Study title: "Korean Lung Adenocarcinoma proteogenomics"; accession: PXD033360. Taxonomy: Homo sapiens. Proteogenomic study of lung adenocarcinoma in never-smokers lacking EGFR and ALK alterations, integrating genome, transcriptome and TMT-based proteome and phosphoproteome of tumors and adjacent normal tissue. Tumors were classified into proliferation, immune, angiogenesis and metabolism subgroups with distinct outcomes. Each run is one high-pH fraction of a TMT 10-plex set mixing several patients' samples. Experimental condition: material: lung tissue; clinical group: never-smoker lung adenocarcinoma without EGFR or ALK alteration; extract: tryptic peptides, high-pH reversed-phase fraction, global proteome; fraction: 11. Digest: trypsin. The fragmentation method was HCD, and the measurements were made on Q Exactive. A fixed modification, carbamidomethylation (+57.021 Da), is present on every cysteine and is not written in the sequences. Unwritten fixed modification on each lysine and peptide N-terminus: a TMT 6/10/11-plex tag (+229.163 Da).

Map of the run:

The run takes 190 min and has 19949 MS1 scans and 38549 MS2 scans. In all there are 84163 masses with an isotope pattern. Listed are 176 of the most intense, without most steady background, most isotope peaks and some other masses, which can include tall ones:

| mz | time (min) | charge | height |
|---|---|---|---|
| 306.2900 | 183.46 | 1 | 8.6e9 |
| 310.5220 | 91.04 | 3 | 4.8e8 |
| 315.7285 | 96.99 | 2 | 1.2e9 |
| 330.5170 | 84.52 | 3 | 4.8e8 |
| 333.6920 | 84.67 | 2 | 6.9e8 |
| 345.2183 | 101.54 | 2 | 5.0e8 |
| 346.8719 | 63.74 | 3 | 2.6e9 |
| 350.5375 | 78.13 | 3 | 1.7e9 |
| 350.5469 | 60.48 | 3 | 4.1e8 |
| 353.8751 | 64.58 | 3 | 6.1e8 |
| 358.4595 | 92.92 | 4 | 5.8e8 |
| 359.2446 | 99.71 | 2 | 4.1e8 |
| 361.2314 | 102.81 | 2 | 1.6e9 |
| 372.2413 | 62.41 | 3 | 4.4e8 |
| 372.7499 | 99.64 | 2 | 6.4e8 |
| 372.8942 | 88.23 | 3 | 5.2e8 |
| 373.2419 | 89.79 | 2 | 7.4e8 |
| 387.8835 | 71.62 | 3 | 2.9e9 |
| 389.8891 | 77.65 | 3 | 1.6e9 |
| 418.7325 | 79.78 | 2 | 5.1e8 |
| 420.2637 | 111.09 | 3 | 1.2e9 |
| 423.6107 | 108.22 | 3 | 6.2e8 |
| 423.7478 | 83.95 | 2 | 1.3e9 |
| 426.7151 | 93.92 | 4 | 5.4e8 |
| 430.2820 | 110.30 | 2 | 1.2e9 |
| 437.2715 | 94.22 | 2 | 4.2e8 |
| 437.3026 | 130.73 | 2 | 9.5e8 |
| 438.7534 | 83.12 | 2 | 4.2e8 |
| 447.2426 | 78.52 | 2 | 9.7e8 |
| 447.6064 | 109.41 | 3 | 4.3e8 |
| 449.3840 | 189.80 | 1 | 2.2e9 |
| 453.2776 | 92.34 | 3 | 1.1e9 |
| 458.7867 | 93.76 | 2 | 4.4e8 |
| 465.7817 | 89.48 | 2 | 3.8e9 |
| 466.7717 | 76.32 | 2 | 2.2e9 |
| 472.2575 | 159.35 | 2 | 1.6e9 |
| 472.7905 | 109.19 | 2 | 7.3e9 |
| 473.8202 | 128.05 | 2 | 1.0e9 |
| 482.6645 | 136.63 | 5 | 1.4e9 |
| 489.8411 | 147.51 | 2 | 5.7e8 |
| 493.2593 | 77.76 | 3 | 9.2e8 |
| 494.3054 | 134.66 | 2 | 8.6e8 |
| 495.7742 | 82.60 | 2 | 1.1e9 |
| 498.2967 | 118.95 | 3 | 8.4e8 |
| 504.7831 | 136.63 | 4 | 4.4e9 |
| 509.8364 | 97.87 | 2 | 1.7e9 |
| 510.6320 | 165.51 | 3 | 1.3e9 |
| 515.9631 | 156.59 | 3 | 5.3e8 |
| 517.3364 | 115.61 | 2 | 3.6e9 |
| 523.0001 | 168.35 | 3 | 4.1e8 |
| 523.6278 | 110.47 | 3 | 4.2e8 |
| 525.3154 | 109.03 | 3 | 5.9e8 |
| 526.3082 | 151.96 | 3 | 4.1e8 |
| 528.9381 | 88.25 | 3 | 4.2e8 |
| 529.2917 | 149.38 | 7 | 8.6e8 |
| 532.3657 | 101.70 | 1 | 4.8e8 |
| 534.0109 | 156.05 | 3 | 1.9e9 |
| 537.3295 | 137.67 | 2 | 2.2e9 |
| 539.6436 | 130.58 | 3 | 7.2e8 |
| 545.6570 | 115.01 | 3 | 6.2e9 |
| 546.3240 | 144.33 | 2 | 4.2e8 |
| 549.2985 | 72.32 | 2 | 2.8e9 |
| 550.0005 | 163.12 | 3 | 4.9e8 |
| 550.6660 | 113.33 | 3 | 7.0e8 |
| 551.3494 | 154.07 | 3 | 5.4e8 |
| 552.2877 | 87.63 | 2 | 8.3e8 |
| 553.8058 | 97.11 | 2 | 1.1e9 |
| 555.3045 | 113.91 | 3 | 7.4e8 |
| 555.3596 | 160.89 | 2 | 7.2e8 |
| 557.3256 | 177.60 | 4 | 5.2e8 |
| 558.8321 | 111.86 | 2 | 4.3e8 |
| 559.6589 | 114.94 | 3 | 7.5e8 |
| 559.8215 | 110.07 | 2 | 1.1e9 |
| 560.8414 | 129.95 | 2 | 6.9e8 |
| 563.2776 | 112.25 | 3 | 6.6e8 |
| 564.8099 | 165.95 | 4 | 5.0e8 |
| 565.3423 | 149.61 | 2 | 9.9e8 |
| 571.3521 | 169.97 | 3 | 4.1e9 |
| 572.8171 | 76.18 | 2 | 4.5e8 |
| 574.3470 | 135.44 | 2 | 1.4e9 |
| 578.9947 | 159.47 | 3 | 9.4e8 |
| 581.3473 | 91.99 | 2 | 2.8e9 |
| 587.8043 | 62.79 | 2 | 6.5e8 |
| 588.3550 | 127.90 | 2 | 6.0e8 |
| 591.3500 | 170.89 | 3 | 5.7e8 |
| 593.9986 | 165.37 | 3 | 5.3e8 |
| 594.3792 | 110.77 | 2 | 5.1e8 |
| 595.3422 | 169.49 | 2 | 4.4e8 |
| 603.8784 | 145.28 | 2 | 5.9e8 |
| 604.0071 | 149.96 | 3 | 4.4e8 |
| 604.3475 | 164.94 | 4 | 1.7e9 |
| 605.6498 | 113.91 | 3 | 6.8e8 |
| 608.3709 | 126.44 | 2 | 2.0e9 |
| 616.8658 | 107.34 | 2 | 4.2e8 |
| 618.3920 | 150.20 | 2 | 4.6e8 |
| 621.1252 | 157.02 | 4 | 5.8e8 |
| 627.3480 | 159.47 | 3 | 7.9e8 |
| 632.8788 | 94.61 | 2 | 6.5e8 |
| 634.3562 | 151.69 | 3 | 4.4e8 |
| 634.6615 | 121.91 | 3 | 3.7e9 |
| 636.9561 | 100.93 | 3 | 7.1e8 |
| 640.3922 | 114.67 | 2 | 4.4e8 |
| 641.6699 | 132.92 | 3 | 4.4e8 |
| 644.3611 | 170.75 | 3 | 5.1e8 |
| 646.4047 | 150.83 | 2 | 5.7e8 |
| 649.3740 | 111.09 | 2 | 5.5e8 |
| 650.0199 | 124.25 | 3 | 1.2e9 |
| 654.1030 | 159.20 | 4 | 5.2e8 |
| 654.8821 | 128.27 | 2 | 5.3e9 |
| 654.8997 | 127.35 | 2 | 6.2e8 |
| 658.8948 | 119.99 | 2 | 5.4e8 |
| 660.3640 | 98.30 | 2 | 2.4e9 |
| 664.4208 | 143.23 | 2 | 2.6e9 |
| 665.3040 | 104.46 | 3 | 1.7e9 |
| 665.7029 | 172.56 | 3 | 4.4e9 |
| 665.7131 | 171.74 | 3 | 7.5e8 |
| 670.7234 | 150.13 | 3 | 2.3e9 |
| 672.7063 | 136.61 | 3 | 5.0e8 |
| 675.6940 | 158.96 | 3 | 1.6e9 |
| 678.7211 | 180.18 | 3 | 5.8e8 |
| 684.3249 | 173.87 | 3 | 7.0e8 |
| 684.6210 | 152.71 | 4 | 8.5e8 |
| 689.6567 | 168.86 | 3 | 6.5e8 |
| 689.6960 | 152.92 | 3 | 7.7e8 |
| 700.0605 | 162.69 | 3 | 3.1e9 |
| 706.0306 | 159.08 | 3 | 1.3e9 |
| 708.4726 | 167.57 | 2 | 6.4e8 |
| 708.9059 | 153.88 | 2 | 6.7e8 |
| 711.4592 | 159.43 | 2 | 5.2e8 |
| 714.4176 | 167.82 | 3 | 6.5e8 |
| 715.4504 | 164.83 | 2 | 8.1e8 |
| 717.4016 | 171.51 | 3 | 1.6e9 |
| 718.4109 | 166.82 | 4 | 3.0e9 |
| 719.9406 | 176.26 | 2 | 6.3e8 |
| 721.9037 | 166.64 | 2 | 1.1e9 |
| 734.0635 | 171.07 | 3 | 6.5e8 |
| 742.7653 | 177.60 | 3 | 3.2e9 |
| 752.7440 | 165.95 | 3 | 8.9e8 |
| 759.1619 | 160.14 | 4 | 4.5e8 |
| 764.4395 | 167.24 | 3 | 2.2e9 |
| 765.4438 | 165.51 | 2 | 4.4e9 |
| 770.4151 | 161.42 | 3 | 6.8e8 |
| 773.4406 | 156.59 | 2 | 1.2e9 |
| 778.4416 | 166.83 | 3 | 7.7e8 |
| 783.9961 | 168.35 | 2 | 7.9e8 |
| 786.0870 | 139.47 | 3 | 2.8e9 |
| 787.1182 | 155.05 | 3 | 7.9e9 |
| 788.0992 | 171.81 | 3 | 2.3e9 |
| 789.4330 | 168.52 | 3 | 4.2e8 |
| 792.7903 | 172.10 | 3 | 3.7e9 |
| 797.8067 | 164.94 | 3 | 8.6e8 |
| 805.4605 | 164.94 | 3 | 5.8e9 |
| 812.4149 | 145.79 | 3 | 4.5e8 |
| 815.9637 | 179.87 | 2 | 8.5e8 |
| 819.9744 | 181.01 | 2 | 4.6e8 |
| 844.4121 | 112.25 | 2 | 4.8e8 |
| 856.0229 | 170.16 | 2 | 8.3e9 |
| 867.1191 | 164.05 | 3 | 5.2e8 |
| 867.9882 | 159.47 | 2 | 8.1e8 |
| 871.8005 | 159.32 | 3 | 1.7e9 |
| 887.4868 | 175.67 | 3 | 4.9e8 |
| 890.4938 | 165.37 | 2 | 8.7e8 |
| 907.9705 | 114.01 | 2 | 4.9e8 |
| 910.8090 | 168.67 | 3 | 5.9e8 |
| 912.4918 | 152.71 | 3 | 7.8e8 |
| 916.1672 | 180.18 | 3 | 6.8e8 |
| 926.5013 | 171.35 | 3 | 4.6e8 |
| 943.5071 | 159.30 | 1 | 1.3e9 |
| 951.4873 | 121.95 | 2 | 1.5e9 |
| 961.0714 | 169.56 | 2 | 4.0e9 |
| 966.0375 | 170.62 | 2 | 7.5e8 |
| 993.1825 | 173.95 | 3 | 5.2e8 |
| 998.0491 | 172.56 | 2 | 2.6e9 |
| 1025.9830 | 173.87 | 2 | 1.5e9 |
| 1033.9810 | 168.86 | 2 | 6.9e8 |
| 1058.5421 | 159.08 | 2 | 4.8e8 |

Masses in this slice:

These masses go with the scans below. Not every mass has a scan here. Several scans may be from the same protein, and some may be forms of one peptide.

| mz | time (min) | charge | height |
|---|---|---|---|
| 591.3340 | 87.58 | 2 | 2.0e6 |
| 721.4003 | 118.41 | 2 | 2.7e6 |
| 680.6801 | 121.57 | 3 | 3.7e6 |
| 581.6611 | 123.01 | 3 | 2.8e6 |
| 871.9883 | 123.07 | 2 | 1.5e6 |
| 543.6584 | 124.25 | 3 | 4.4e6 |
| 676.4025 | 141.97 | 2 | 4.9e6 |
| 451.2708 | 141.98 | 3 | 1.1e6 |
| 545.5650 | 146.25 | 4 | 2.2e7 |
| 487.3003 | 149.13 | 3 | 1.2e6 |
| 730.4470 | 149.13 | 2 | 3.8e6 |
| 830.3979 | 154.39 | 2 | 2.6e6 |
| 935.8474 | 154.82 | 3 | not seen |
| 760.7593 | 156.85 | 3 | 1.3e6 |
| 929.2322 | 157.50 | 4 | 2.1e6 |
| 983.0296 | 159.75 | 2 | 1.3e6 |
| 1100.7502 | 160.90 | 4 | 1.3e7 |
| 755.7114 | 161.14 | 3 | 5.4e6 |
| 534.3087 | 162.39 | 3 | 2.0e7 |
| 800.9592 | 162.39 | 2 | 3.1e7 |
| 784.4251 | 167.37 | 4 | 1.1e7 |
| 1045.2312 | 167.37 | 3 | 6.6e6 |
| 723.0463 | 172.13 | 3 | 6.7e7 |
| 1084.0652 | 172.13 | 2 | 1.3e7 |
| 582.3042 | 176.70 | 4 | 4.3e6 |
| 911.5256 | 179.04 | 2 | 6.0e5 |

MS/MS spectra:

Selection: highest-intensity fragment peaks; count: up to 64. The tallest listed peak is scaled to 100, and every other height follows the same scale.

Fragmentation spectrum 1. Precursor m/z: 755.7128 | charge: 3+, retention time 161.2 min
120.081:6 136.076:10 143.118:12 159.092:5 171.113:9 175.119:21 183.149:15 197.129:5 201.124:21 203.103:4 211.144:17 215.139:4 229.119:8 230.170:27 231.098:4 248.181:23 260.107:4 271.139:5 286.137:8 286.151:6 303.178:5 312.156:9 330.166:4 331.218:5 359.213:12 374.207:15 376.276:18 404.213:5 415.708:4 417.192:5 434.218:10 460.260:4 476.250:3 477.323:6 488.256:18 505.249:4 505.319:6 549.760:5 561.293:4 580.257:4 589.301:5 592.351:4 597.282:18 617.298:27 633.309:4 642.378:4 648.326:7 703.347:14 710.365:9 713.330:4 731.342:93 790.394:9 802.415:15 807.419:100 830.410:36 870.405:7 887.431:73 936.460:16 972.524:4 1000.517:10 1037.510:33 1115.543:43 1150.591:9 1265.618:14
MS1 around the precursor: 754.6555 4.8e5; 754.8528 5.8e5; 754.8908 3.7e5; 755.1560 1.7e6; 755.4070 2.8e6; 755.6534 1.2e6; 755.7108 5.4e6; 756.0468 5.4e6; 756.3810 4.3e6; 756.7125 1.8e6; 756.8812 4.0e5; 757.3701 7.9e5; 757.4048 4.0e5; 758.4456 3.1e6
Leading candidate: EEENVGIDITEPLYMQR
Estimated probability: 0.99
Source protein: DNA replication licensing factor MCM4 (MCM4, P33991)
Assignments:
y6: 807.419
b4: 731.342
b6: 887.431
b8: 1115.543
b5: 830.410
y8: 1037.510
intact tag: 230.170
b3: 617.298
internal ID-CO: 201.124
y1: 175.119
b2: 488.256
y4: 597.282
internal PL: 211.144
y7: 936.460
internal PL-CO: 183.149
a5: 802.415
internal PLY: 374.207
y10: 1265.618
a4: 703.347
internal GI-CO: 143.118
b1: 359.213
b7: 1000.517
immonium Y: 136.076
y3: 434.218
internal GI: 171.113
y6-NH3: 790.394
internal DIT-H2O: 312.156
y5: 710.365
y9: 1150.591
internal GID: 286.137
internal ID: 229.119
b6-NH3: 870.405
y2-NH3: 286.151
a3: 589.301
y3-NH3: 417.192
y6++: 404.213
y2: 303.178
internal IT-H2O: 197.129
internal NVG: 271.139
a1: 331.218
internal MQ: 260.107
internal TE: 231.098
a7: 972.524
b4-H2O: 713.330
internal DIT: 330.166
y10++: 633.309
internal IT: 215.139
y4-NH3: 580.257
internal PLYM: 505.249
internal TE-CO: 203.103
a2: 460.260

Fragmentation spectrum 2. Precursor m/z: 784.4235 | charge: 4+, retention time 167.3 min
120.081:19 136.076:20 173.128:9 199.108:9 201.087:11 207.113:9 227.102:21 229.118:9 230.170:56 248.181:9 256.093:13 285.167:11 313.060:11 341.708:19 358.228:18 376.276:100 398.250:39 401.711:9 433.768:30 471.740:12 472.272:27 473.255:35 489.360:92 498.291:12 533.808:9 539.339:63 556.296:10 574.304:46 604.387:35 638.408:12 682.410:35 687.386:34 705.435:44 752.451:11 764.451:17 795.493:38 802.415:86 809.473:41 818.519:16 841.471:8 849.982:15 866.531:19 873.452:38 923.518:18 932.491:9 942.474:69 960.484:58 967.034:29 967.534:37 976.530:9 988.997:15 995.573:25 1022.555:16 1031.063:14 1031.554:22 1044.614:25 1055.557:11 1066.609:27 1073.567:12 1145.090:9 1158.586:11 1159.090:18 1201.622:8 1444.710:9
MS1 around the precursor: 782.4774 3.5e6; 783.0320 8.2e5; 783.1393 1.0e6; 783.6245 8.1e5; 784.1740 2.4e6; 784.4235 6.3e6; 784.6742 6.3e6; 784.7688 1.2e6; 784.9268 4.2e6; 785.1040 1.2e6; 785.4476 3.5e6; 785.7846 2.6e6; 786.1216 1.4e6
Leading candidate: QDTLDASLQSFQQERLPEITDLK with an M+1 precursor
Estimated probability: 0.99
Source protein: Spectrin alpha chain, erythrocytic 1 (SPTA1, P02549)
Assignments:
y1: 376.276
y2: 489.360
b5: 802.415
b7-H2O: 942.474
b7: 960.484
intact tag: 230.170
b3: 574.304
y4: 705.435
b6: 873.452
y14++ 13C: 967.534
y3: 604.387
b2: 473.255
b4: 687.386
y14++: 967.034
y7: 1044.614
internal PE: 227.102
immonium F: 120.081
b1: 358.228
b18++ 13C: 1159.090
y13++: 923.518
y15-NH3++: 1022.555
y5: 818.519
y12++: 849.982
b15++: 988.997
y15++: 1031.063
b8: 1073.567
b18++: 1158.586
b8-H2O: 1055.557
b3-H2O: 556.296
internal PE-CO: 199.108
internal LD: 229.118
a7: 932.491
b9: 1201.622
y12-NH3++: 841.471

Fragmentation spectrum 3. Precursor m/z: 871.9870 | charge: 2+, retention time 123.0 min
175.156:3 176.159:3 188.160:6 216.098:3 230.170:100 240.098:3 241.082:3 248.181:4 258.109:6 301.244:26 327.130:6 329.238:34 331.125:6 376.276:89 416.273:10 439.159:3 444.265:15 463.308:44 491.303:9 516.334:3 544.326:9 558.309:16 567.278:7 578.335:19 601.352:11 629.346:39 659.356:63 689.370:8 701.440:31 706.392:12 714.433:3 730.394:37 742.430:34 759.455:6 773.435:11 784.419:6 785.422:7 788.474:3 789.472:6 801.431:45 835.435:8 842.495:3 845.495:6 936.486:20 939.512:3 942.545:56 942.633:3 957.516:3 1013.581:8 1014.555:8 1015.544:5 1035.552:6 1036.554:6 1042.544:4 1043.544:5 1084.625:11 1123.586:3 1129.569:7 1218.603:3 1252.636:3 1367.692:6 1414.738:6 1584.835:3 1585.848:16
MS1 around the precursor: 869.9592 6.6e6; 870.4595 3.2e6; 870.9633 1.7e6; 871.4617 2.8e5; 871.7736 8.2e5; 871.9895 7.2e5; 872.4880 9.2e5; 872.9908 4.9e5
Leading candidate: VSQDAAPGSPLDK
Estimated probability: 0.99
Source protein: Hydroxymethylglutaryl-CoA synthase, mitochondrial (HMGCS2, P54868)
Assignments:
intact tag: 230.170
y1: 376.276
b4: 659.356
y7: 942.545
b6: 801.431
b5: 730.394
b1: 329.238
y4: 701.440
a1: 301.244
a6: 773.435
y9: 1084.625
b2: 416.273
b3: 544.326
y2: 491.303
y8: 1013.581
internal PGSPLD: 567.278
b12: 1367.692
y6: 845.495
internal SQD: 331.125
y12: 1414.738
internal DAA: 258.109
b9: 1042.544
internal SQ: 216.098
y5: 788.474
a3: 516.334

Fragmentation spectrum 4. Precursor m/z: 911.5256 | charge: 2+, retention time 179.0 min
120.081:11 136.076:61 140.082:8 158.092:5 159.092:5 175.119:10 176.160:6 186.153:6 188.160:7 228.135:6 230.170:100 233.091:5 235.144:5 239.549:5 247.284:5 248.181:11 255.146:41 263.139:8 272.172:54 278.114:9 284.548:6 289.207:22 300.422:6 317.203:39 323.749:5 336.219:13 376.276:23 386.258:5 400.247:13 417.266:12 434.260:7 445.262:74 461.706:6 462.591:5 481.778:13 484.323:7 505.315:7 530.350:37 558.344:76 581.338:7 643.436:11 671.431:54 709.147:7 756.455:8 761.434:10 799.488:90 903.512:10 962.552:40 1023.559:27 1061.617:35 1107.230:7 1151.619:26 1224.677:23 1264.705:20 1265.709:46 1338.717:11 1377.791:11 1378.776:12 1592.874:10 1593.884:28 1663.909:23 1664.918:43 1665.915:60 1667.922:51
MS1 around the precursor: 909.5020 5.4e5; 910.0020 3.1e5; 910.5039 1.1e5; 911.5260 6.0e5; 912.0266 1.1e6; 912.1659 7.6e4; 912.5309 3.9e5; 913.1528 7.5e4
Leading candidate: SQLLQYVYNLVPR
Estimated probability: 0.99
Source protein: DNA replication licensing factor MCM4 (MCM4, P33991)
Assignments:
intact tag: 230.170
b5: 799.488
b3: 558.344
b2: 445.262
immonium Y: 136.076
b4: 671.431
y2: 272.172
y2-NH3: 255.146
b6: 962.552
b1: 317.203
a3: 530.350
b7: 1061.617
y8: 1023.559
y9: 1151.619
b8: 1224.677
a1: 289.207
y10: 1264.705
a2: 417.266
y11: 1377.791
b9: 1338.717
a4: 643.436
y1: 175.119
y6: 761.434
internal YN: 278.114
internal YV: 263.139
y5-NH3: 581.338
y4: 484.323
internal NL: 228.135
internal YV-CO: 235.144
y1-NH3: 158.092

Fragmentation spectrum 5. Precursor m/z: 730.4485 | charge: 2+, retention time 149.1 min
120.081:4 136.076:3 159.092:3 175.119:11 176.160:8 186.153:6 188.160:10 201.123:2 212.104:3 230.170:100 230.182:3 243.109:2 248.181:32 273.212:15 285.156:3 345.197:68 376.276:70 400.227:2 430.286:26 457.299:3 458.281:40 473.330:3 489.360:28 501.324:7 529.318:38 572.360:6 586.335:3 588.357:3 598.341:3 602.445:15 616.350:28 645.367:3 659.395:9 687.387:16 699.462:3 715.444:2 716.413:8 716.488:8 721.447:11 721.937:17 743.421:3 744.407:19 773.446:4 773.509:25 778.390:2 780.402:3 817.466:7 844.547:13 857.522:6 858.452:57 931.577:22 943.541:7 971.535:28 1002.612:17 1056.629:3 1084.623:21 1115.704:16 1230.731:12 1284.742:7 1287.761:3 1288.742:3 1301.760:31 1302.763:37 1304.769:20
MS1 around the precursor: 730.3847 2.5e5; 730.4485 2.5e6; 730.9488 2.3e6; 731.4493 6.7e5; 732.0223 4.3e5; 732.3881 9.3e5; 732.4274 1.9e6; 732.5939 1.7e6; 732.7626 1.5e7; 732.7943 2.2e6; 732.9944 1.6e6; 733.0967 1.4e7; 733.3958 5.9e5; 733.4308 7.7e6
Leading candidate: DLASAGNLLK
Estimated probability: 0.99
Source protein: Spectrin alpha chain, erythrocytic 1 (SPTA1, P02549)
Assignments:
intact tag: 230.170
y1: 376.276
b1: 345.197
b7: 858.452
b2: 458.281
b3: 529.318
b4: 616.350
b8: 971.535
y2: 489.360
a2: 430.286
y5: 773.509
y7: 931.577
b9: 1084.623
b6: 744.407
parent-NH3++: 721.937
y8: 1002.612
b5: 687.387
y9: 1115.704
y3: 602.445
y6: 844.547
parent-H2O++: 721.447
a5: 659.395
a6: 716.413
y4: 716.488
a8: 943.541
a3: 501.324
a4: 588.357
b4-H2O: 598.341
a9: 1056.629
y4-NH3: 699.462
internal GNL: 285.156
internal AGN: 243.109

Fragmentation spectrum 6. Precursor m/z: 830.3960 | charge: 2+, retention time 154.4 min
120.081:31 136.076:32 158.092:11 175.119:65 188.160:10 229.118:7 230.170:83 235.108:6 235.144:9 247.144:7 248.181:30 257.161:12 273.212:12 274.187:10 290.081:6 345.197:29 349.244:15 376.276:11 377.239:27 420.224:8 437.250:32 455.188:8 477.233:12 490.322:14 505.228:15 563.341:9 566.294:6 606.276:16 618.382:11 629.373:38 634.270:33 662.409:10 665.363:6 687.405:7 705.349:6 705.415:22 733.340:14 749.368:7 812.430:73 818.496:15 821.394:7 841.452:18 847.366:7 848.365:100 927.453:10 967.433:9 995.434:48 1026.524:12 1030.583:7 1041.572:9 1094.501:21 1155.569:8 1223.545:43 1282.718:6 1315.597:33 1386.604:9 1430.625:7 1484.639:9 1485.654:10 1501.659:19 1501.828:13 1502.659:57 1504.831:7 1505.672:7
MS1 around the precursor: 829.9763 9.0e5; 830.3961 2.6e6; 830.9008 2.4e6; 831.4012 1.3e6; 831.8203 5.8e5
Leading candidate: DCEVDFVEYVR
Estimated probability: 0.99
Source protein: Protein S100-A3 (S100A3, P33764)
Assignments:
b5: 848.365
intact tag: 230.170
y6: 812.430
y1: 175.119
b6: 995.434
b8: 1223.545
y10: 1315.597
b3: 634.270
immonium Y: 136.076
y3: 437.250
immonium F: 120.081
b1: 345.197
b7: 1094.501
a3: 606.276
b2: 505.228
b4: 733.340
y2-NH3: 257.161
y8: 1026.524
a2: 477.233
y1-NH3: 158.092
y7: 927.453
y2: 274.187
b9: 1386.604
a6: 967.433
y9: 1155.569
y3-NH3: 420.224
parent-H2O++: 821.394
internal FV: 247.144
internal EV: 229.118
y5: 665.363
internal CE: 290.081
a4: 705.349
y4: 566.294

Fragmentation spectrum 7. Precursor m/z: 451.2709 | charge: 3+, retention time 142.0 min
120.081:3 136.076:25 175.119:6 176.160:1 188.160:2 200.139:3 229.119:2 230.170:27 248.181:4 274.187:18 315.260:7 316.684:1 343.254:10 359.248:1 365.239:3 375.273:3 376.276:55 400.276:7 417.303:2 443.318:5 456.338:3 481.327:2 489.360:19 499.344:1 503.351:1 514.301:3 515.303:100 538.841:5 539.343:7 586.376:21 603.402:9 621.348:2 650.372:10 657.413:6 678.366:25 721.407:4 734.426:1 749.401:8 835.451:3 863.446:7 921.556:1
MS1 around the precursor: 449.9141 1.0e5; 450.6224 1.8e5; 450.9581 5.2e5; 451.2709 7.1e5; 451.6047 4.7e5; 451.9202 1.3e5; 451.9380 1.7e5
Leading candidate: LGDYANLK
Estimated probability: 0.99
Source protein: Spectrin alpha chain, erythrocytic 1 (SPTA1, P02549)
Assignments:
b3: 515.303
y1: 376.276
intact tag: 230.170
immonium Y: 136.076
b4: 678.366
y3-NH3: 586.376
y2: 489.360
b1: 343.254
a4: 650.372
y3: 603.402
b5: 749.401
a1: 315.260
b6: 863.446
b2: 400.276
y4-NH3: 657.413
a5: 721.407
a6: 835.451
y1-NH3: 359.248

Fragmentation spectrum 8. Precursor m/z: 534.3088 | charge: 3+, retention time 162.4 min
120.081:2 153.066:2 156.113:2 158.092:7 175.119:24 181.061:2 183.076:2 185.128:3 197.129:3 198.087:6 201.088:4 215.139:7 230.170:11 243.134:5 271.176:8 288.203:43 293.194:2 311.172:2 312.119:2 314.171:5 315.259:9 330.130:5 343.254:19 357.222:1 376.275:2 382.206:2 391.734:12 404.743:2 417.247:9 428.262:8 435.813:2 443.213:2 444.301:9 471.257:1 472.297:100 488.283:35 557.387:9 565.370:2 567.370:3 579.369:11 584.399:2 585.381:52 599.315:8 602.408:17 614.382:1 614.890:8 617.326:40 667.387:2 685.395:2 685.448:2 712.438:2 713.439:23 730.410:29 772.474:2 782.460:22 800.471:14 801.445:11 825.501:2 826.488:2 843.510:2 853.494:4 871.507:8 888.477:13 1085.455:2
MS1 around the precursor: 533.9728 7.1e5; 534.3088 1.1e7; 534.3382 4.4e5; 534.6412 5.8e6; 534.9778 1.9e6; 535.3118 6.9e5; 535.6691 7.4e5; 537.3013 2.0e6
Leading candidate: LELQSALEAEIR
Estimated probability: 0.99
Source protein: Serine/threonine-protein kinase MRCK beta (CDC42BPB, Q9Y5S2) (or a close relative)
Assignments:
b2: 472.297
b3: 585.381
y2: 288.203
y5: 617.326
y4: 488.283
y6: 730.410
y1: 175.119
b4: 713.439
b5-H2O: 782.460
b1: 343.254
b5: 800.471
y8: 888.477
intact tag: 230.170
y7: 801.445
a3: 557.387
a2: 444.301
y3: 417.247
a1: 315.259
y2-NH3: 271.176
y5-H2O: 599.315
b6: 871.507
internal EL-CO: 215.139
y1-NH3: 158.092
internal EL: 243.134
internal ALE: 314.171
internal EAE: 330.130
b6-H2O: 853.494
internal EA: 201.088
b3-H2O: 567.370
internal AL: 185.128
a6: 843.510
internal LEAE: 443.213
a4: 685.448
a5: 772.474
internal EAE-H2O: 312.119
internal EA-H2O: 183.076
y4-NH3: 471.257

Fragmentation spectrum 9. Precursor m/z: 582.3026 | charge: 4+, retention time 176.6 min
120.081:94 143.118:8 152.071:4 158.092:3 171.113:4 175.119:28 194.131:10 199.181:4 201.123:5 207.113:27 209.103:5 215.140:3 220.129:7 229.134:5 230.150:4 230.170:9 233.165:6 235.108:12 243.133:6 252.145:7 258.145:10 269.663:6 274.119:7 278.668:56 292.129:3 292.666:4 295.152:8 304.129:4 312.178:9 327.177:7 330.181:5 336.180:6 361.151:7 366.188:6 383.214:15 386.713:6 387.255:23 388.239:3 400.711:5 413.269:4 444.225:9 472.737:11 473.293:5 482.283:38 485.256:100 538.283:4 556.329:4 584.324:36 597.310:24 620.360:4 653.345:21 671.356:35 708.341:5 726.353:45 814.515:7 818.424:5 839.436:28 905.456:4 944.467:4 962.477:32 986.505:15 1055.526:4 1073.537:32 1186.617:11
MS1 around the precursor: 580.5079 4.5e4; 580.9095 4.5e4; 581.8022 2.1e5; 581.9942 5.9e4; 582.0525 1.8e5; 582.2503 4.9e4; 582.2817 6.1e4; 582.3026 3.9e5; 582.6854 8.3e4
Leading candidate: GM[+15.9949]DVSFSGILSFIEDVAHR with an M+1 precursor
Estimated probability: 0.99
Source protein: tRNA N6-adenosine threonylcarbamoyltransferase (OSGEP, Q9NPF4)
Assignments:
b3-CH4SO: 485.256
immonium F: 120.081
y6: 726.353
y4: 482.283
b4-CH4SO: 584.324
b5-CH4SO: 671.356
b8-CH4SO: 962.477
y9: 1073.537
y7: 839.436
y1: 175.119
y5: 597.310
y3: 383.214
y8: 986.505
y10: 1186.617
internal SGI: 258.145
intact tag: 230.170
y2: 312.178
y2-NH3: 295.152
internal FSG-H2O: 274.119
y3-NH3: 366.188
y6-H2O: 708.341
b6-CH4SO: 818.424
y9-H2O: 1055.526
b7-CH4SO: 905.456
y1-NH3: 158.092
internal FSG: 292.129

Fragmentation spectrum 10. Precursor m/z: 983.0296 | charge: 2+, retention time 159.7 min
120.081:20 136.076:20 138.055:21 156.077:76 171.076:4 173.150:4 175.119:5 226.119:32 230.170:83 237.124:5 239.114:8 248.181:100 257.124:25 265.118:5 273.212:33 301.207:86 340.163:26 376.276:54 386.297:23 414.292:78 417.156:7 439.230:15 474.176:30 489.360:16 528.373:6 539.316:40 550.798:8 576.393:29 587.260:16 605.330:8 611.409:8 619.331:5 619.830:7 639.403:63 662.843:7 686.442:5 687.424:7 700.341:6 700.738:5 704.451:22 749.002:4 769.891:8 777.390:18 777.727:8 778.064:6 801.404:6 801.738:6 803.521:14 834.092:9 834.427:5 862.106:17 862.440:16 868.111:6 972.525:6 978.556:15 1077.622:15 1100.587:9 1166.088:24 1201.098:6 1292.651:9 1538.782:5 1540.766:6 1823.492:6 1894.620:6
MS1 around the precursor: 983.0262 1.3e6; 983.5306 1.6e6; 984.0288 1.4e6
Leading candidate: ALPQPQNVTSLLGCTH
Estimated probability: 0.99
Source protein: Hemopexin (HPX, P02790)
Assignments:
b1: 301.207
intact tag: 230.170
b2: 414.292
y1: 156.077
b4: 639.403
a1: 273.212
y4: 474.176
internal PQN: 340.163
y2: 257.124
a2: 386.297
y5: 587.260
internal PQNV: 439.230
b7: 978.556
b8: 1077.622
a4: 611.409
y2-H2O: 239.114
y3: 417.156
y6: 700.341

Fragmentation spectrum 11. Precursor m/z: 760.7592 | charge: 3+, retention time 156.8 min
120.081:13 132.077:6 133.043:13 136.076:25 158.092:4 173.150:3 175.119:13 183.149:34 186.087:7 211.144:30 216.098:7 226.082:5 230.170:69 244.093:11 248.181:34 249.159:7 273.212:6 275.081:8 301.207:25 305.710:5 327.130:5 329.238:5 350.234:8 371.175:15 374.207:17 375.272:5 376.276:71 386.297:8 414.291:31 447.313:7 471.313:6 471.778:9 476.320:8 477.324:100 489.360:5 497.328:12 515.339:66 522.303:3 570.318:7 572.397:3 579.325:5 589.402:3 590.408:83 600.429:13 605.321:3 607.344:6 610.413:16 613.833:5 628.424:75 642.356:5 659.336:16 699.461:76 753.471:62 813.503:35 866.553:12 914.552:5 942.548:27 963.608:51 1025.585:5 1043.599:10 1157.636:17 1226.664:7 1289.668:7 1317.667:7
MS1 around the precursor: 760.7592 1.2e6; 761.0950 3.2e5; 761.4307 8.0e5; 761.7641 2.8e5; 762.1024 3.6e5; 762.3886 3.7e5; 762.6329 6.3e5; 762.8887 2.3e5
Leading candidate: AITIANQ[+0.9840]TNCPLYITK
Estimated probability: 0.99
Source protein: Dihydropyrimidinase-related protein 2 (DPYSL2, Q16555)
Assignments:
y2: 477.324
y3: 590.408
b5: 699.461
b4: 628.424
y1: 376.276
intact tag: 230.170
b3: 515.339
y4: 753.471
y6: 963.608
b6: 813.503
internal PL-CO: 183.149
b2: 414.291
internal PL: 211.144
b7: 942.548
immonium Y: 136.076
b1: 301.207
b9: 1157.636
internal PLY: 374.207
b4-H2O: 610.413
internal CPL: 371.175
a4: 600.429
immonium C(cam): 133.043
y5: 866.553
b3-H2O: 497.328
internal NQ[+0.9840]: 244.093
b8: 1043.599
a2: 386.297
internal NC: 275.081
internal TN: 216.098
internal AN: 186.087
b10: 1317.667
a10: 1289.668
a1: 273.212
a7: 914.552
b8-H2O: 1025.585
internal AN-CO: 158.092
y3-H2O: 572.397

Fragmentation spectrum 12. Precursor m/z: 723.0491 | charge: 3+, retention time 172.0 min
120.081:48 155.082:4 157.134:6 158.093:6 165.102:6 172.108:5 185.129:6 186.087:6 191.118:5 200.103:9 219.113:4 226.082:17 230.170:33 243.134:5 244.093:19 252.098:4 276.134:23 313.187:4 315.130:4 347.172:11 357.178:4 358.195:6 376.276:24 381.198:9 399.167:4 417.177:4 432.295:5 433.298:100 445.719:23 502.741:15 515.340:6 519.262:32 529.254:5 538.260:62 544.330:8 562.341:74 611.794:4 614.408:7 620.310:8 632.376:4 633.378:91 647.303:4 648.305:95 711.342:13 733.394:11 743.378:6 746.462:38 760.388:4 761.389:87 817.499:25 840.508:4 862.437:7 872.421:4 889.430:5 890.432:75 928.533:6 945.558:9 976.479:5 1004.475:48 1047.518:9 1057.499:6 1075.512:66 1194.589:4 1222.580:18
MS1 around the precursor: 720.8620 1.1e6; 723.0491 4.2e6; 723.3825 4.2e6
Leading candidate: SSDEIENAFQALAEGK
Estimated probability: 0.99
Source protein: Spectrin alpha chain, erythrocytic 1 (SPTA1, P02549)
Assignments:
y2: 433.298
b4: 648.305
y4: 633.378
b5: 761.389
b6: 890.432
y3: 562.341
b8: 1075.512
immonium F: 120.081
b7: 1004.475
y5: 746.462
intact tag: 230.170
b3: 519.262
y6: 817.499
y1: 376.276
internal FQ: 276.134
internal EN: 244.093
b9: 1222.580
internal EN-H2O: 226.082
internal AFQ: 347.172
a5: 733.394
a8: 1047.518
y7: 945.558
internal QA: 200.103
y3-H2O: 544.330
a4: 620.310
a6: 862.437
internal AL-CO: 157.134
internal NA-CO: 158.093
internal AL: 185.129
internal NA: 186.087
y7-NH3: 928.533
b8-H2O: 1057.499
b5-H2O: 743.378
a7: 976.479
internal AF-CO: 191.118
internal EI: 243.134
internal QA-CO: 172.108
a9: 1194.589
internal AF: 219.113
internal IEN: 357.178
b6-H2O: 872.421
internal ENA: 315.130
internal QAL: 313.187

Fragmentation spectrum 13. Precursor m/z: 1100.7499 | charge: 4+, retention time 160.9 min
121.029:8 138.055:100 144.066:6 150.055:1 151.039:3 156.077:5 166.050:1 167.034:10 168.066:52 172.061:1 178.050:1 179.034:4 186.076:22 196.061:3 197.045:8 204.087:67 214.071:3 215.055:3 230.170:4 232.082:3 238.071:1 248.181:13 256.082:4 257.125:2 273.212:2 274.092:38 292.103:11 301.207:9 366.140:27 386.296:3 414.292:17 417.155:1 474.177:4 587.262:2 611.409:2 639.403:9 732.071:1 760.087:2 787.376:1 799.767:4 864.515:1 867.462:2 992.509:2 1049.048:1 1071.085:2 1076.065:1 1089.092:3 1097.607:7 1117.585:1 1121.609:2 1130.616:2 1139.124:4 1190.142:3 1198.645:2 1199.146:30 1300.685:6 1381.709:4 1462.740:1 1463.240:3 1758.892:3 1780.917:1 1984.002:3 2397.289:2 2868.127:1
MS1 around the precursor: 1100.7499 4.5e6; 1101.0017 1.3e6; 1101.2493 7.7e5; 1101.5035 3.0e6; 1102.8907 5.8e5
Leading candidate: unassigned

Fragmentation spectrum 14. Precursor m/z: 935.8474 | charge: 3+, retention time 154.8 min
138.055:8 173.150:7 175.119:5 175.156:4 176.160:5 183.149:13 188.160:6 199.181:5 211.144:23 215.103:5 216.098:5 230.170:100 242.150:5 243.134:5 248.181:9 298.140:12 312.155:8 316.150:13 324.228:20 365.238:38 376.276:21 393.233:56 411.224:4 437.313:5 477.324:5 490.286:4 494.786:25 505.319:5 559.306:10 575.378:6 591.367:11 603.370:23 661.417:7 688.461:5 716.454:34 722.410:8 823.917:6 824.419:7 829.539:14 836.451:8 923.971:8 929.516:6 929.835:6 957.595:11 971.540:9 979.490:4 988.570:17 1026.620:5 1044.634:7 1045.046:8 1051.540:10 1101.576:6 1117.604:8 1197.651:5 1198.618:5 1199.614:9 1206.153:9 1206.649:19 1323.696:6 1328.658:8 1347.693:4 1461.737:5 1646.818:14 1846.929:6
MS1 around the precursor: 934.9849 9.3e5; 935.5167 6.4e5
Leading candidate: YPLLLQSIGQNTEEPTEREK with an M+2 precursor
Estimated probability: 0.99
Source protein: Rho guanine nucleotide exchange factor 1 (ARHGEF1, Q92888)
Assignments:
intact tag: 230.170
b1: 393.233
a1: 365.238
b4: 716.454
y6++: 494.786
internal PL: 211.144
b3: 603.370
y1: 376.276
internal PLL: 324.228
y19++ 13C: 1206.649
y6: 988.570
b5: 829.539
y12: 1646.818
internal PL-CO: 183.149
b6: 957.595
y7++: 559.306
y19++: 1206.153
y6-NH3: 971.540
y7: 1117.604
y14++: 923.971
y12++ 13C: 824.419
y3: 661.417
b7: 1044.634
y14: 1846.929
a3: 575.378
y12++: 823.917
y10: 1461.737
internal QS: 216.098
internal LQ: 242.150
internal PLLL: 437.313
a4: 688.461
y2: 505.319
b7-H2O: 1026.620
y9: 1347.693
b2: 490.286
y15-NH3++: 979.490

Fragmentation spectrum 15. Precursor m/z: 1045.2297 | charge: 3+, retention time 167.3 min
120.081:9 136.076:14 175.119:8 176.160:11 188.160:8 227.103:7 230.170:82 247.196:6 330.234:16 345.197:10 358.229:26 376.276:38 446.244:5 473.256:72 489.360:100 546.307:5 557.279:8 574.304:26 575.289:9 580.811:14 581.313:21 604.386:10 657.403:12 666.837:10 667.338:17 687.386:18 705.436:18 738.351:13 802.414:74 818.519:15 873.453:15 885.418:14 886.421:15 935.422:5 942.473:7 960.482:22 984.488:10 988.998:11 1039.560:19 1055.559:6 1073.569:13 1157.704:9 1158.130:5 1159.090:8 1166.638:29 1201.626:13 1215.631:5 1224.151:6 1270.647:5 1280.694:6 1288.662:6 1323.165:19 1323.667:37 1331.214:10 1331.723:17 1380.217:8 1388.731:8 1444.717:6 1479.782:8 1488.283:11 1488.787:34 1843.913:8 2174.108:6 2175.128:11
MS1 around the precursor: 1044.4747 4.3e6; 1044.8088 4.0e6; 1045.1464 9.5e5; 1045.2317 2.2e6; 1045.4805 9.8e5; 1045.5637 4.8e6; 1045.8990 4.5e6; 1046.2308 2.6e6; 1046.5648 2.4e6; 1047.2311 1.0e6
Leading candidate: QDTLDASLQSFQQERLPEITDLK
Estimated probability: 0.99
Source protein: Spectrin alpha chain, erythrocytic 1 (SPTA1, P02549)
Assignments:
y2: 489.360
intact tag: 230.170
b5: 802.414
b2: 473.256
y1: 376.276
b21++ 13C: 1323.667
y18++: 1166.638
b1: 358.229
b3: 574.304
b7: 960.482
b21++: 1323.165
parent-NH3+++: 1039.560
b4: 687.386
y4: 705.436
y21++ 13C: 1331.723
a1: 330.234
b6: 873.453
y5: 818.519
b9: 1201.626
b8: 1073.569
y9++: 657.403
b15++: 988.998
y3: 604.386
y21++: 1331.214
immonium F: 120.081
y8: 1157.704
b3-NH3: 557.279
y22++: 1388.731
y22-NH3++: 1380.217
b7-H2O: 942.473
internal PE: 227.103
y20++: 1280.694
b8-H2O: 1055.559
y19++: 1224.151
b10: 1288.662
a3: 546.307
b10-H2O: 1270.647
y19-NH3++: 1215.631
y18-NH3++: 1158.130

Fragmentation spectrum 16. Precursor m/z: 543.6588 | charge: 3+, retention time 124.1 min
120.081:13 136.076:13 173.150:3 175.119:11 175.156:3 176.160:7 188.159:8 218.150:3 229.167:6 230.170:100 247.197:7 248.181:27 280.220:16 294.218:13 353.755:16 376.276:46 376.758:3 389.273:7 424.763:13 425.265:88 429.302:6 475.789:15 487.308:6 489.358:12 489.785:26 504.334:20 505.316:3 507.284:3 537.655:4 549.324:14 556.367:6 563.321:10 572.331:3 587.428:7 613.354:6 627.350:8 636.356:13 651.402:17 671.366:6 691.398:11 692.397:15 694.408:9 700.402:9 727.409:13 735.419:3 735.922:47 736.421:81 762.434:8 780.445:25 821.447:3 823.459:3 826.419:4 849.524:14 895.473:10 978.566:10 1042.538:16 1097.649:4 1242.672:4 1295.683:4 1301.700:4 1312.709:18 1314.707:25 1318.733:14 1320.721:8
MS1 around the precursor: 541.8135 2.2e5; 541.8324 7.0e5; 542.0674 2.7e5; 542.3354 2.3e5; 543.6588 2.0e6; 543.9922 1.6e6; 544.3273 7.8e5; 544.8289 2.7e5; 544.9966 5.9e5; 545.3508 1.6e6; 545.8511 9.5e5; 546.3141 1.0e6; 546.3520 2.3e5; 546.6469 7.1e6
Leading candidate: KFDEFQK
Estimated probability: 0.99
Source protein: Spectrin alpha chain, erythrocytic 1 (SPTA1, P02549)
Assignments:
intact tag: 230.170
b3++: 425.265
y1: 376.276
b4++: 489.785
y4: 780.445
y2: 504.334
y3: 651.402
y6: 1042.538
b3: 849.524
immonium F: 120.081
b1++: 294.218
y5: 895.473
b5++: 563.321
b4: 978.566
b6++: 627.350
y4-H2O: 762.434
b1: 587.428
y2-NH3: 487.308
parent-H2O+++: 537.655

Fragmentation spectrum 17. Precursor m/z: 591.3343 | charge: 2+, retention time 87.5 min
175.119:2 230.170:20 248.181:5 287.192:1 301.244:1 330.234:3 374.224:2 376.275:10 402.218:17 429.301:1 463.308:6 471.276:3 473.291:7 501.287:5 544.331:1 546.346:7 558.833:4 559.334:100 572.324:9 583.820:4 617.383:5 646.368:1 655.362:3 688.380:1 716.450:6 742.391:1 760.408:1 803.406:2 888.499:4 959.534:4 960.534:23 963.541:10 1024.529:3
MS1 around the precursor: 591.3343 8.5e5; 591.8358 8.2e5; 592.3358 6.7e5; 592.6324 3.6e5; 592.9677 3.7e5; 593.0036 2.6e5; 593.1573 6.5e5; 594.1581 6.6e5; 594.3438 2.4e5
Leading candidate: GDVAM[+15.9949]SK
Estimated probability: 0.99
Source protein: AP-1 complex subunit mu-2 (AP1M2, Q9Y6Q5)
Assignments:
parent-CH4SO++: 559.334
intact tag: 230.170
b2: 402.218
y1: 376.275
b4: 572.324
a3: 473.291
y3-CH4SO: 546.346
y5-CH4SO: 716.450
y2: 463.308
b3: 501.287
y4-CH4SO: 617.383
b5-CH4SO: 655.362
a2: 374.224
b6-CH4SO: 742.391
a4: 544.331
b1: 287.192

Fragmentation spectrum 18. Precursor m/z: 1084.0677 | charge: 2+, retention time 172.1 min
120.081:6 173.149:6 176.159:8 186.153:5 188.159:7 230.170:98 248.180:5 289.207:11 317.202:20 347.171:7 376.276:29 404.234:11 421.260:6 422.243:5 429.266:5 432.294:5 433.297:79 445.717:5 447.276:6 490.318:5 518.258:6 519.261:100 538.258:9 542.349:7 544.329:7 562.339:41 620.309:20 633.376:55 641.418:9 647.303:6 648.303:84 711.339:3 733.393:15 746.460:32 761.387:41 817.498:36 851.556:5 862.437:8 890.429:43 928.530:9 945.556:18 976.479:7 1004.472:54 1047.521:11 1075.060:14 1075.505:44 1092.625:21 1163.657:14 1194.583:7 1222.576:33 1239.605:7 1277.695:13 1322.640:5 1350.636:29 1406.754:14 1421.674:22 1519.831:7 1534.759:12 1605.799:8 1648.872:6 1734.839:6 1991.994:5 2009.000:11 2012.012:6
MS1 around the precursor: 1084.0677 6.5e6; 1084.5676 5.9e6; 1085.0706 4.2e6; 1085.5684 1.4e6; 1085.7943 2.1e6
Same neutral mass as scan 12, at another charge and at about the same time. Recurring here: that scan's b9, y1, y2, y3, y4, y5, y6 and y7.
Leading candidate: SSDEIENAFQALAEGK
Estimated probability: 0.99
Source protein: Spectrin alpha chain, erythrocytic 1 (SPTA1, P02549)
Assignments:
b3: 519.261
intact tag: 230.170
b4: 648.303
y2: 433.297
y4: 633.376
b7: 1004.472
b8: 1075.505
b6: 890.429
y3: 562.339
b5: 761.387
y6: 817.498
b9: 1222.576
y5: 746.460
b10: 1350.636
y1: 376.276
b11: 1421.674
y8: 1092.625
a4: 620.309
b1: 317.202
y7: 945.556
a5: 733.393
y11: 1406.754
y9: 1163.657
parent-H2O++: 1075.060
y10: 1277.695
b12: 1534.759
a8: 1047.521
a1: 289.207
b2: 404.234
y7-NH3: 928.530
a6: 862.437
b13: 1605.799
a9: 1194.583
y3-H2O: 544.329
y12: 1519.831
a7: 976.479
internal AFQ: 347.171
y13: 1648.872
immonium F: 120.081
b14: 1734.839
a10: 1322.640

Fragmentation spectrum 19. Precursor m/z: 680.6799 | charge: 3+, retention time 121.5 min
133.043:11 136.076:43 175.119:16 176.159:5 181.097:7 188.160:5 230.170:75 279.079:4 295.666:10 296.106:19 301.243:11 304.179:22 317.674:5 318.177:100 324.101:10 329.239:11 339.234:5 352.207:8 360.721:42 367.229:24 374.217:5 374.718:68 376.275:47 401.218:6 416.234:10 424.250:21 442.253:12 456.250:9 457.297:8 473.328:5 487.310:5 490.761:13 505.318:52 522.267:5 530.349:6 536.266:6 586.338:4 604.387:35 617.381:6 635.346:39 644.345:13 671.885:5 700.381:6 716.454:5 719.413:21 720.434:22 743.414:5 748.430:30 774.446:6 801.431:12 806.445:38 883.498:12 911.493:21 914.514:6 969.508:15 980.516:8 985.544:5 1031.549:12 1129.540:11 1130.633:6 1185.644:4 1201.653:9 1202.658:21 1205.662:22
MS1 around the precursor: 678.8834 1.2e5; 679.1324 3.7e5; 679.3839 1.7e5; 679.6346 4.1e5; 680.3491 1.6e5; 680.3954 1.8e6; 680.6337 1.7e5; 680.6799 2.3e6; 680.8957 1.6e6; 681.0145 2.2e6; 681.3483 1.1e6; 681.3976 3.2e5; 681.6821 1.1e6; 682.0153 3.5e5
Leading candidate: HGPNLYCYSDVEK
Estimated probability: 0.99
Source protein: Hemopexin (HPX, P02790)
Assignments:
b4++: 318.177
intact tag: 230.170
b5++: 374.718
y2: 505.318
y1: 376.275
immonium Y: 136.076
b4: 635.346
y5: 806.445
y3: 604.387
b5: 748.430
b1: 367.229
a5: 720.434
b2: 424.250
y4: 719.413
b6: 911.493
internal YC-CO: 296.106
y6: 969.508
a6: 883.498
immonium C(cam): 133.043
y7: 1129.540
internal YC: 324.101
b6++: 456.250
b7++: 536.266
y2-H2O: 487.310
a1: 339.234

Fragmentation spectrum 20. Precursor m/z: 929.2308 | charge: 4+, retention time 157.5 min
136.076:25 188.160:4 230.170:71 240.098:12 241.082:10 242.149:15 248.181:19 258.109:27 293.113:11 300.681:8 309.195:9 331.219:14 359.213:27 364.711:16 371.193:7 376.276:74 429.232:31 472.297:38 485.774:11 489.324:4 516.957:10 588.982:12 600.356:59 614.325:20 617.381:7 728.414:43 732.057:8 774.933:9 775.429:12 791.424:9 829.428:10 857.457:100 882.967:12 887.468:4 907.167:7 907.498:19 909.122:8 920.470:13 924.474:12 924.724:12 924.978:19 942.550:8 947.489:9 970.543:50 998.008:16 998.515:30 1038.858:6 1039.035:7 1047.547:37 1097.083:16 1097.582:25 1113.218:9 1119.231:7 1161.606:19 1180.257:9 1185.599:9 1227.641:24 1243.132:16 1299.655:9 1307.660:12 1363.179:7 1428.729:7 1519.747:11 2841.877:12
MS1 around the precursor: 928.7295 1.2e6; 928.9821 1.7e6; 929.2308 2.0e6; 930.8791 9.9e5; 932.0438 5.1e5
Leading candidate: ELQQELQEYEVVTESEKRDENWDK with an M+2 precursor
Estimated probability: 0.99
Source protein: Synapse-associated protein 1 (SYAP1, Q96A49)
Assignments:
b5: 857.457
y1: 376.276
intact tag: 230.170
b3: 600.356
b6: 970.543
b4: 728.414
b2: 472.297
y13++: 1047.547
internal EVVT: 429.232
y12++ 13C: 998.515
b1: 359.213
internal QE: 258.109
immonium Y: 136.076
y14++ 13C: 1097.582
b8: 1227.641
y15++: 1161.606
parent-NH3++++ 13C2: 924.978
y14++: 1097.083
y16++: 1243.132
y12++: 998.008
internal LQ: 242.149
a1: 331.219
y5: 920.470
y10+++: 588.982
y17++: 1307.660
y8++ 13C: 775.429
parent-NH3++++: 924.474
parent-NH3++++ 13C: 924.724
internal QE-H2O: 240.098
y10++: 882.967
b10: 1519.747
internal EY: 293.113
y8+++: 516.957
y4: 791.424
y11++: 947.489
y8++: 774.933
a6: 942.550
y13-NH3++: 1039.035
y18-NH3++: 1363.179
internal QEL: 371.193

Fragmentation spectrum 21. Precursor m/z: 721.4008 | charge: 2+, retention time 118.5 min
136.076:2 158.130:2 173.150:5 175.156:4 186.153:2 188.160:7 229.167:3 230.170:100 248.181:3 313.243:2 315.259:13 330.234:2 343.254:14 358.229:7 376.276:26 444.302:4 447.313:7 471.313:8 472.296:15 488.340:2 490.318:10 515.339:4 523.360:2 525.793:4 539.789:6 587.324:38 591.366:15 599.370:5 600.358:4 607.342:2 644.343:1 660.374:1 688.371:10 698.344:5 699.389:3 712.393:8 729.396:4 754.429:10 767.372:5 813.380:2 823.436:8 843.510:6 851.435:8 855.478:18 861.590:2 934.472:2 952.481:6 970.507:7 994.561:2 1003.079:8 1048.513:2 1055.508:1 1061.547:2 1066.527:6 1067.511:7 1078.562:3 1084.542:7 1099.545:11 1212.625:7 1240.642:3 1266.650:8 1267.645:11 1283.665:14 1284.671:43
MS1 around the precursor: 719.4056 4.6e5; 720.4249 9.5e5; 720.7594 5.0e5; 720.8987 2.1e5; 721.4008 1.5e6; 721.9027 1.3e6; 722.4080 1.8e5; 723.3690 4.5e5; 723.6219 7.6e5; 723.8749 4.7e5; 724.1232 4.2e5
Leading candidate: LEDTYTNK
Estimated probability: 0.99
Source protein: Hydroxymethylglutaryl-CoA synthase, mitochondrial (HMGCS2, P54868)
Assignments:
intact tag: 230.170
b3: 587.324
y1: 376.276
y5: 855.478
b2: 472.296
y3: 591.366
b1: 343.254
a1: 315.259
y7: 1099.545
b4: 688.371
y2: 490.318
y4: 754.429
parent-H2O++: 712.393
a5: 823.436
b5: 851.435
y6: 970.507
b7: 1066.527
b6: 952.481
a2: 444.302
b6-H2O: 934.472
immonium Y: 136.076
b7-H2O: 1048.513
a4: 660.374

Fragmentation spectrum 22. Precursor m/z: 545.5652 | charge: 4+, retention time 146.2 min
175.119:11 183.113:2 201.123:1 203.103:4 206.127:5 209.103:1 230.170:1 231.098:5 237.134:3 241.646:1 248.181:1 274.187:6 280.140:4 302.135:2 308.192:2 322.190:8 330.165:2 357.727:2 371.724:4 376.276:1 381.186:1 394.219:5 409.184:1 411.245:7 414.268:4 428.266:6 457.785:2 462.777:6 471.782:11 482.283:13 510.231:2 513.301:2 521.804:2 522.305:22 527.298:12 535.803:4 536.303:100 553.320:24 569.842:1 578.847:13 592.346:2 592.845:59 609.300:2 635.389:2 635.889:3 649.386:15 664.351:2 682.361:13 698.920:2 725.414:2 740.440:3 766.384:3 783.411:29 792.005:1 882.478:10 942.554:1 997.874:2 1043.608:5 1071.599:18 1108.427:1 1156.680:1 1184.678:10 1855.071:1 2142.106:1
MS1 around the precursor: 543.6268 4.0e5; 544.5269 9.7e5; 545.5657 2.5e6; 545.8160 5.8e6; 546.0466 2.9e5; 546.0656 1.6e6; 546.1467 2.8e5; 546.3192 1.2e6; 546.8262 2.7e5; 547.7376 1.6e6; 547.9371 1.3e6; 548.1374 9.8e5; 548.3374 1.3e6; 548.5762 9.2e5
Leading candidate: RQEVISELLVTEAAHVR
Estimated probability: 0.99
Source protein: Rho guanine nucleotide exchange factor 1 (ARHGEF1, Q92888)
Assignments:
b7++: 536.303
b8++: 592.845
y7: 783.411
y5: 553.320
b7: 1071.599
b9++: 649.386
y6: 682.361
y4: 482.283
b7-H2O++: 527.298
y1: 175.119
b6++: 471.782
b8: 1184.678
y8: 882.478
b3++: 322.190
y3: 411.245
y2: 274.187
b6-H2O++: 462.777
b5++: 428.266
y3-NH3: 394.219
y3++: 206.127
a7: 1043.608
internal TE: 231.098
b4++: 371.724
internal AAH: 280.140
internal TE-CO: 203.103
y7-NH3: 766.384
internal HV: 237.134
b11-H2O++: 740.440
b10++: 698.920
y6-H2O: 664.351
internal IS-H2O: 183.113
internal ISE: 330.165
b4-NH3: 725.414
internal TEA: 302.135
internal EAAH: 409.184
a8: 1156.680
internal AH: 209.103
intact tag: 230.170
b6: 942.554
internal IS: 201.123
y4++: 241.646

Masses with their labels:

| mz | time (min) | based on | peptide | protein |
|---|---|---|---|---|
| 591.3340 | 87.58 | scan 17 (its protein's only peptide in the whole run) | GDVAM[+15.9949]SK | AP1M2 (rests on one peptide) |
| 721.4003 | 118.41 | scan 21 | LEDTYTNK | HMGCS2 |
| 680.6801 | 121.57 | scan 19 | HGPNLYCYSDVEK | HPX |
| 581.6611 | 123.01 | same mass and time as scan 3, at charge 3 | VSQDAAPGSPLDK | HMGCS2 |
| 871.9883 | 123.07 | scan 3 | VSQDAAPGSPLDK | HMGCS2 |
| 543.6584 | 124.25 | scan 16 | KFDEFQK | SPTA1 |
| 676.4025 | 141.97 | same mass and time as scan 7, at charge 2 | LGDYANLK | SPTA1 |
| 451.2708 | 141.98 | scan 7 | LGDYANLK | SPTA1 |
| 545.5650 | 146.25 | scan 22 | RQEVISELLVTEAAHVR | ARHGEF1 |
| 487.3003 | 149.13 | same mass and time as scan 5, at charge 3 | DLASAGNLLK | SPTA1 |
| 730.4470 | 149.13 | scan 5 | DLASAGNLLK | SPTA1 |
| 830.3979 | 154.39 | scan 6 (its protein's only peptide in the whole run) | DCEVDFVEYVR | S100A3 (rests on one peptide) |
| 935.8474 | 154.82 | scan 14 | YPLLLQSIGQNTEEPTEREK with an M+2 precursor | ARHGEF1 |
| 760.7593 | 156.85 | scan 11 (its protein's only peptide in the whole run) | AITIANQ[+0.9840]TNCPLYITK | DPYSL2 (rests on one peptide) |
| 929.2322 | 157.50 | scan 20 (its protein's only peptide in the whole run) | ELQQELQEYEVVTESEKRDENWDK with an M+2 precursor | SYAP1 (rests on one peptide) |
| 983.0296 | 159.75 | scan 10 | ALPQPQNVTSLLGCTH | HPX |
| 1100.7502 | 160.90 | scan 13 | unlabelled | - |
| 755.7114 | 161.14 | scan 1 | EEENVGIDITEPLYMQR | MCM4 |
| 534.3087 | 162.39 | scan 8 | LELQSALEAEIR | CDC42BPB (or a close relative) |
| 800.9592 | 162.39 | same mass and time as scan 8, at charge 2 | LELQSALEAEIR | CDC42BPB (or a close relative) |
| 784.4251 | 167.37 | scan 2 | QDTLDASLQSFQQERLPEITDLK with an M+1 precursor | SPTA1 |
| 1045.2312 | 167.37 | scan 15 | QDTLDASLQSFQQERLPEITDLK | SPTA1 |
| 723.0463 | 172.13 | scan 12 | SSDEIENAFQALAEGK | SPTA1 |
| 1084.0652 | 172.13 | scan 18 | SSDEIENAFQALAEGK | SPTA1 |
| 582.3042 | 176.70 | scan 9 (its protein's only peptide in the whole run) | GM[+15.9949]DVSFSGILSFIEDVAHR with an M+1 precursor | OSGEP (rests on one peptide) |
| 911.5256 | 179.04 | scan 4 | SQLLQYVYNLVPR | MCM4 |

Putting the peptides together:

- Scans 1 and 4: 2 peptides of DNA replication licensing factor MCM4 (MCM4, P33991). These scans cover residues 180-196 and 517-529 of its 863 residues.
- Scans 2, 5, 7, 12, 15, 16 and 18: 5 peptides of Spectrin alpha chain, erythrocytic 1 (SPTA1, P02549). These scans cover residues 1119-1125, 1496-1503, 1638-1647, 1970-1992 and 2353-2368 of its 2419 residues.
- Scans 3 and 21: 2 peptides of Hydroxymethylglutaryl-CoA synthase, mitochondrial (HMGCS2, P54868). These scans cover residues 343-350 and 425-437 of its 508 residues.
- Scans 10 and 19: 2 peptides of Hemopexin (HPX, P02790). These scans cover residues 429-441 and 447-462 of its 462 residues.
- Scans 14 and 22: 2 peptides of Rho guanine nucleotide exchange factor 1 (ARHGEF1, Q92888). These scans cover residues 417-433 and 568-587 of its 912 residues.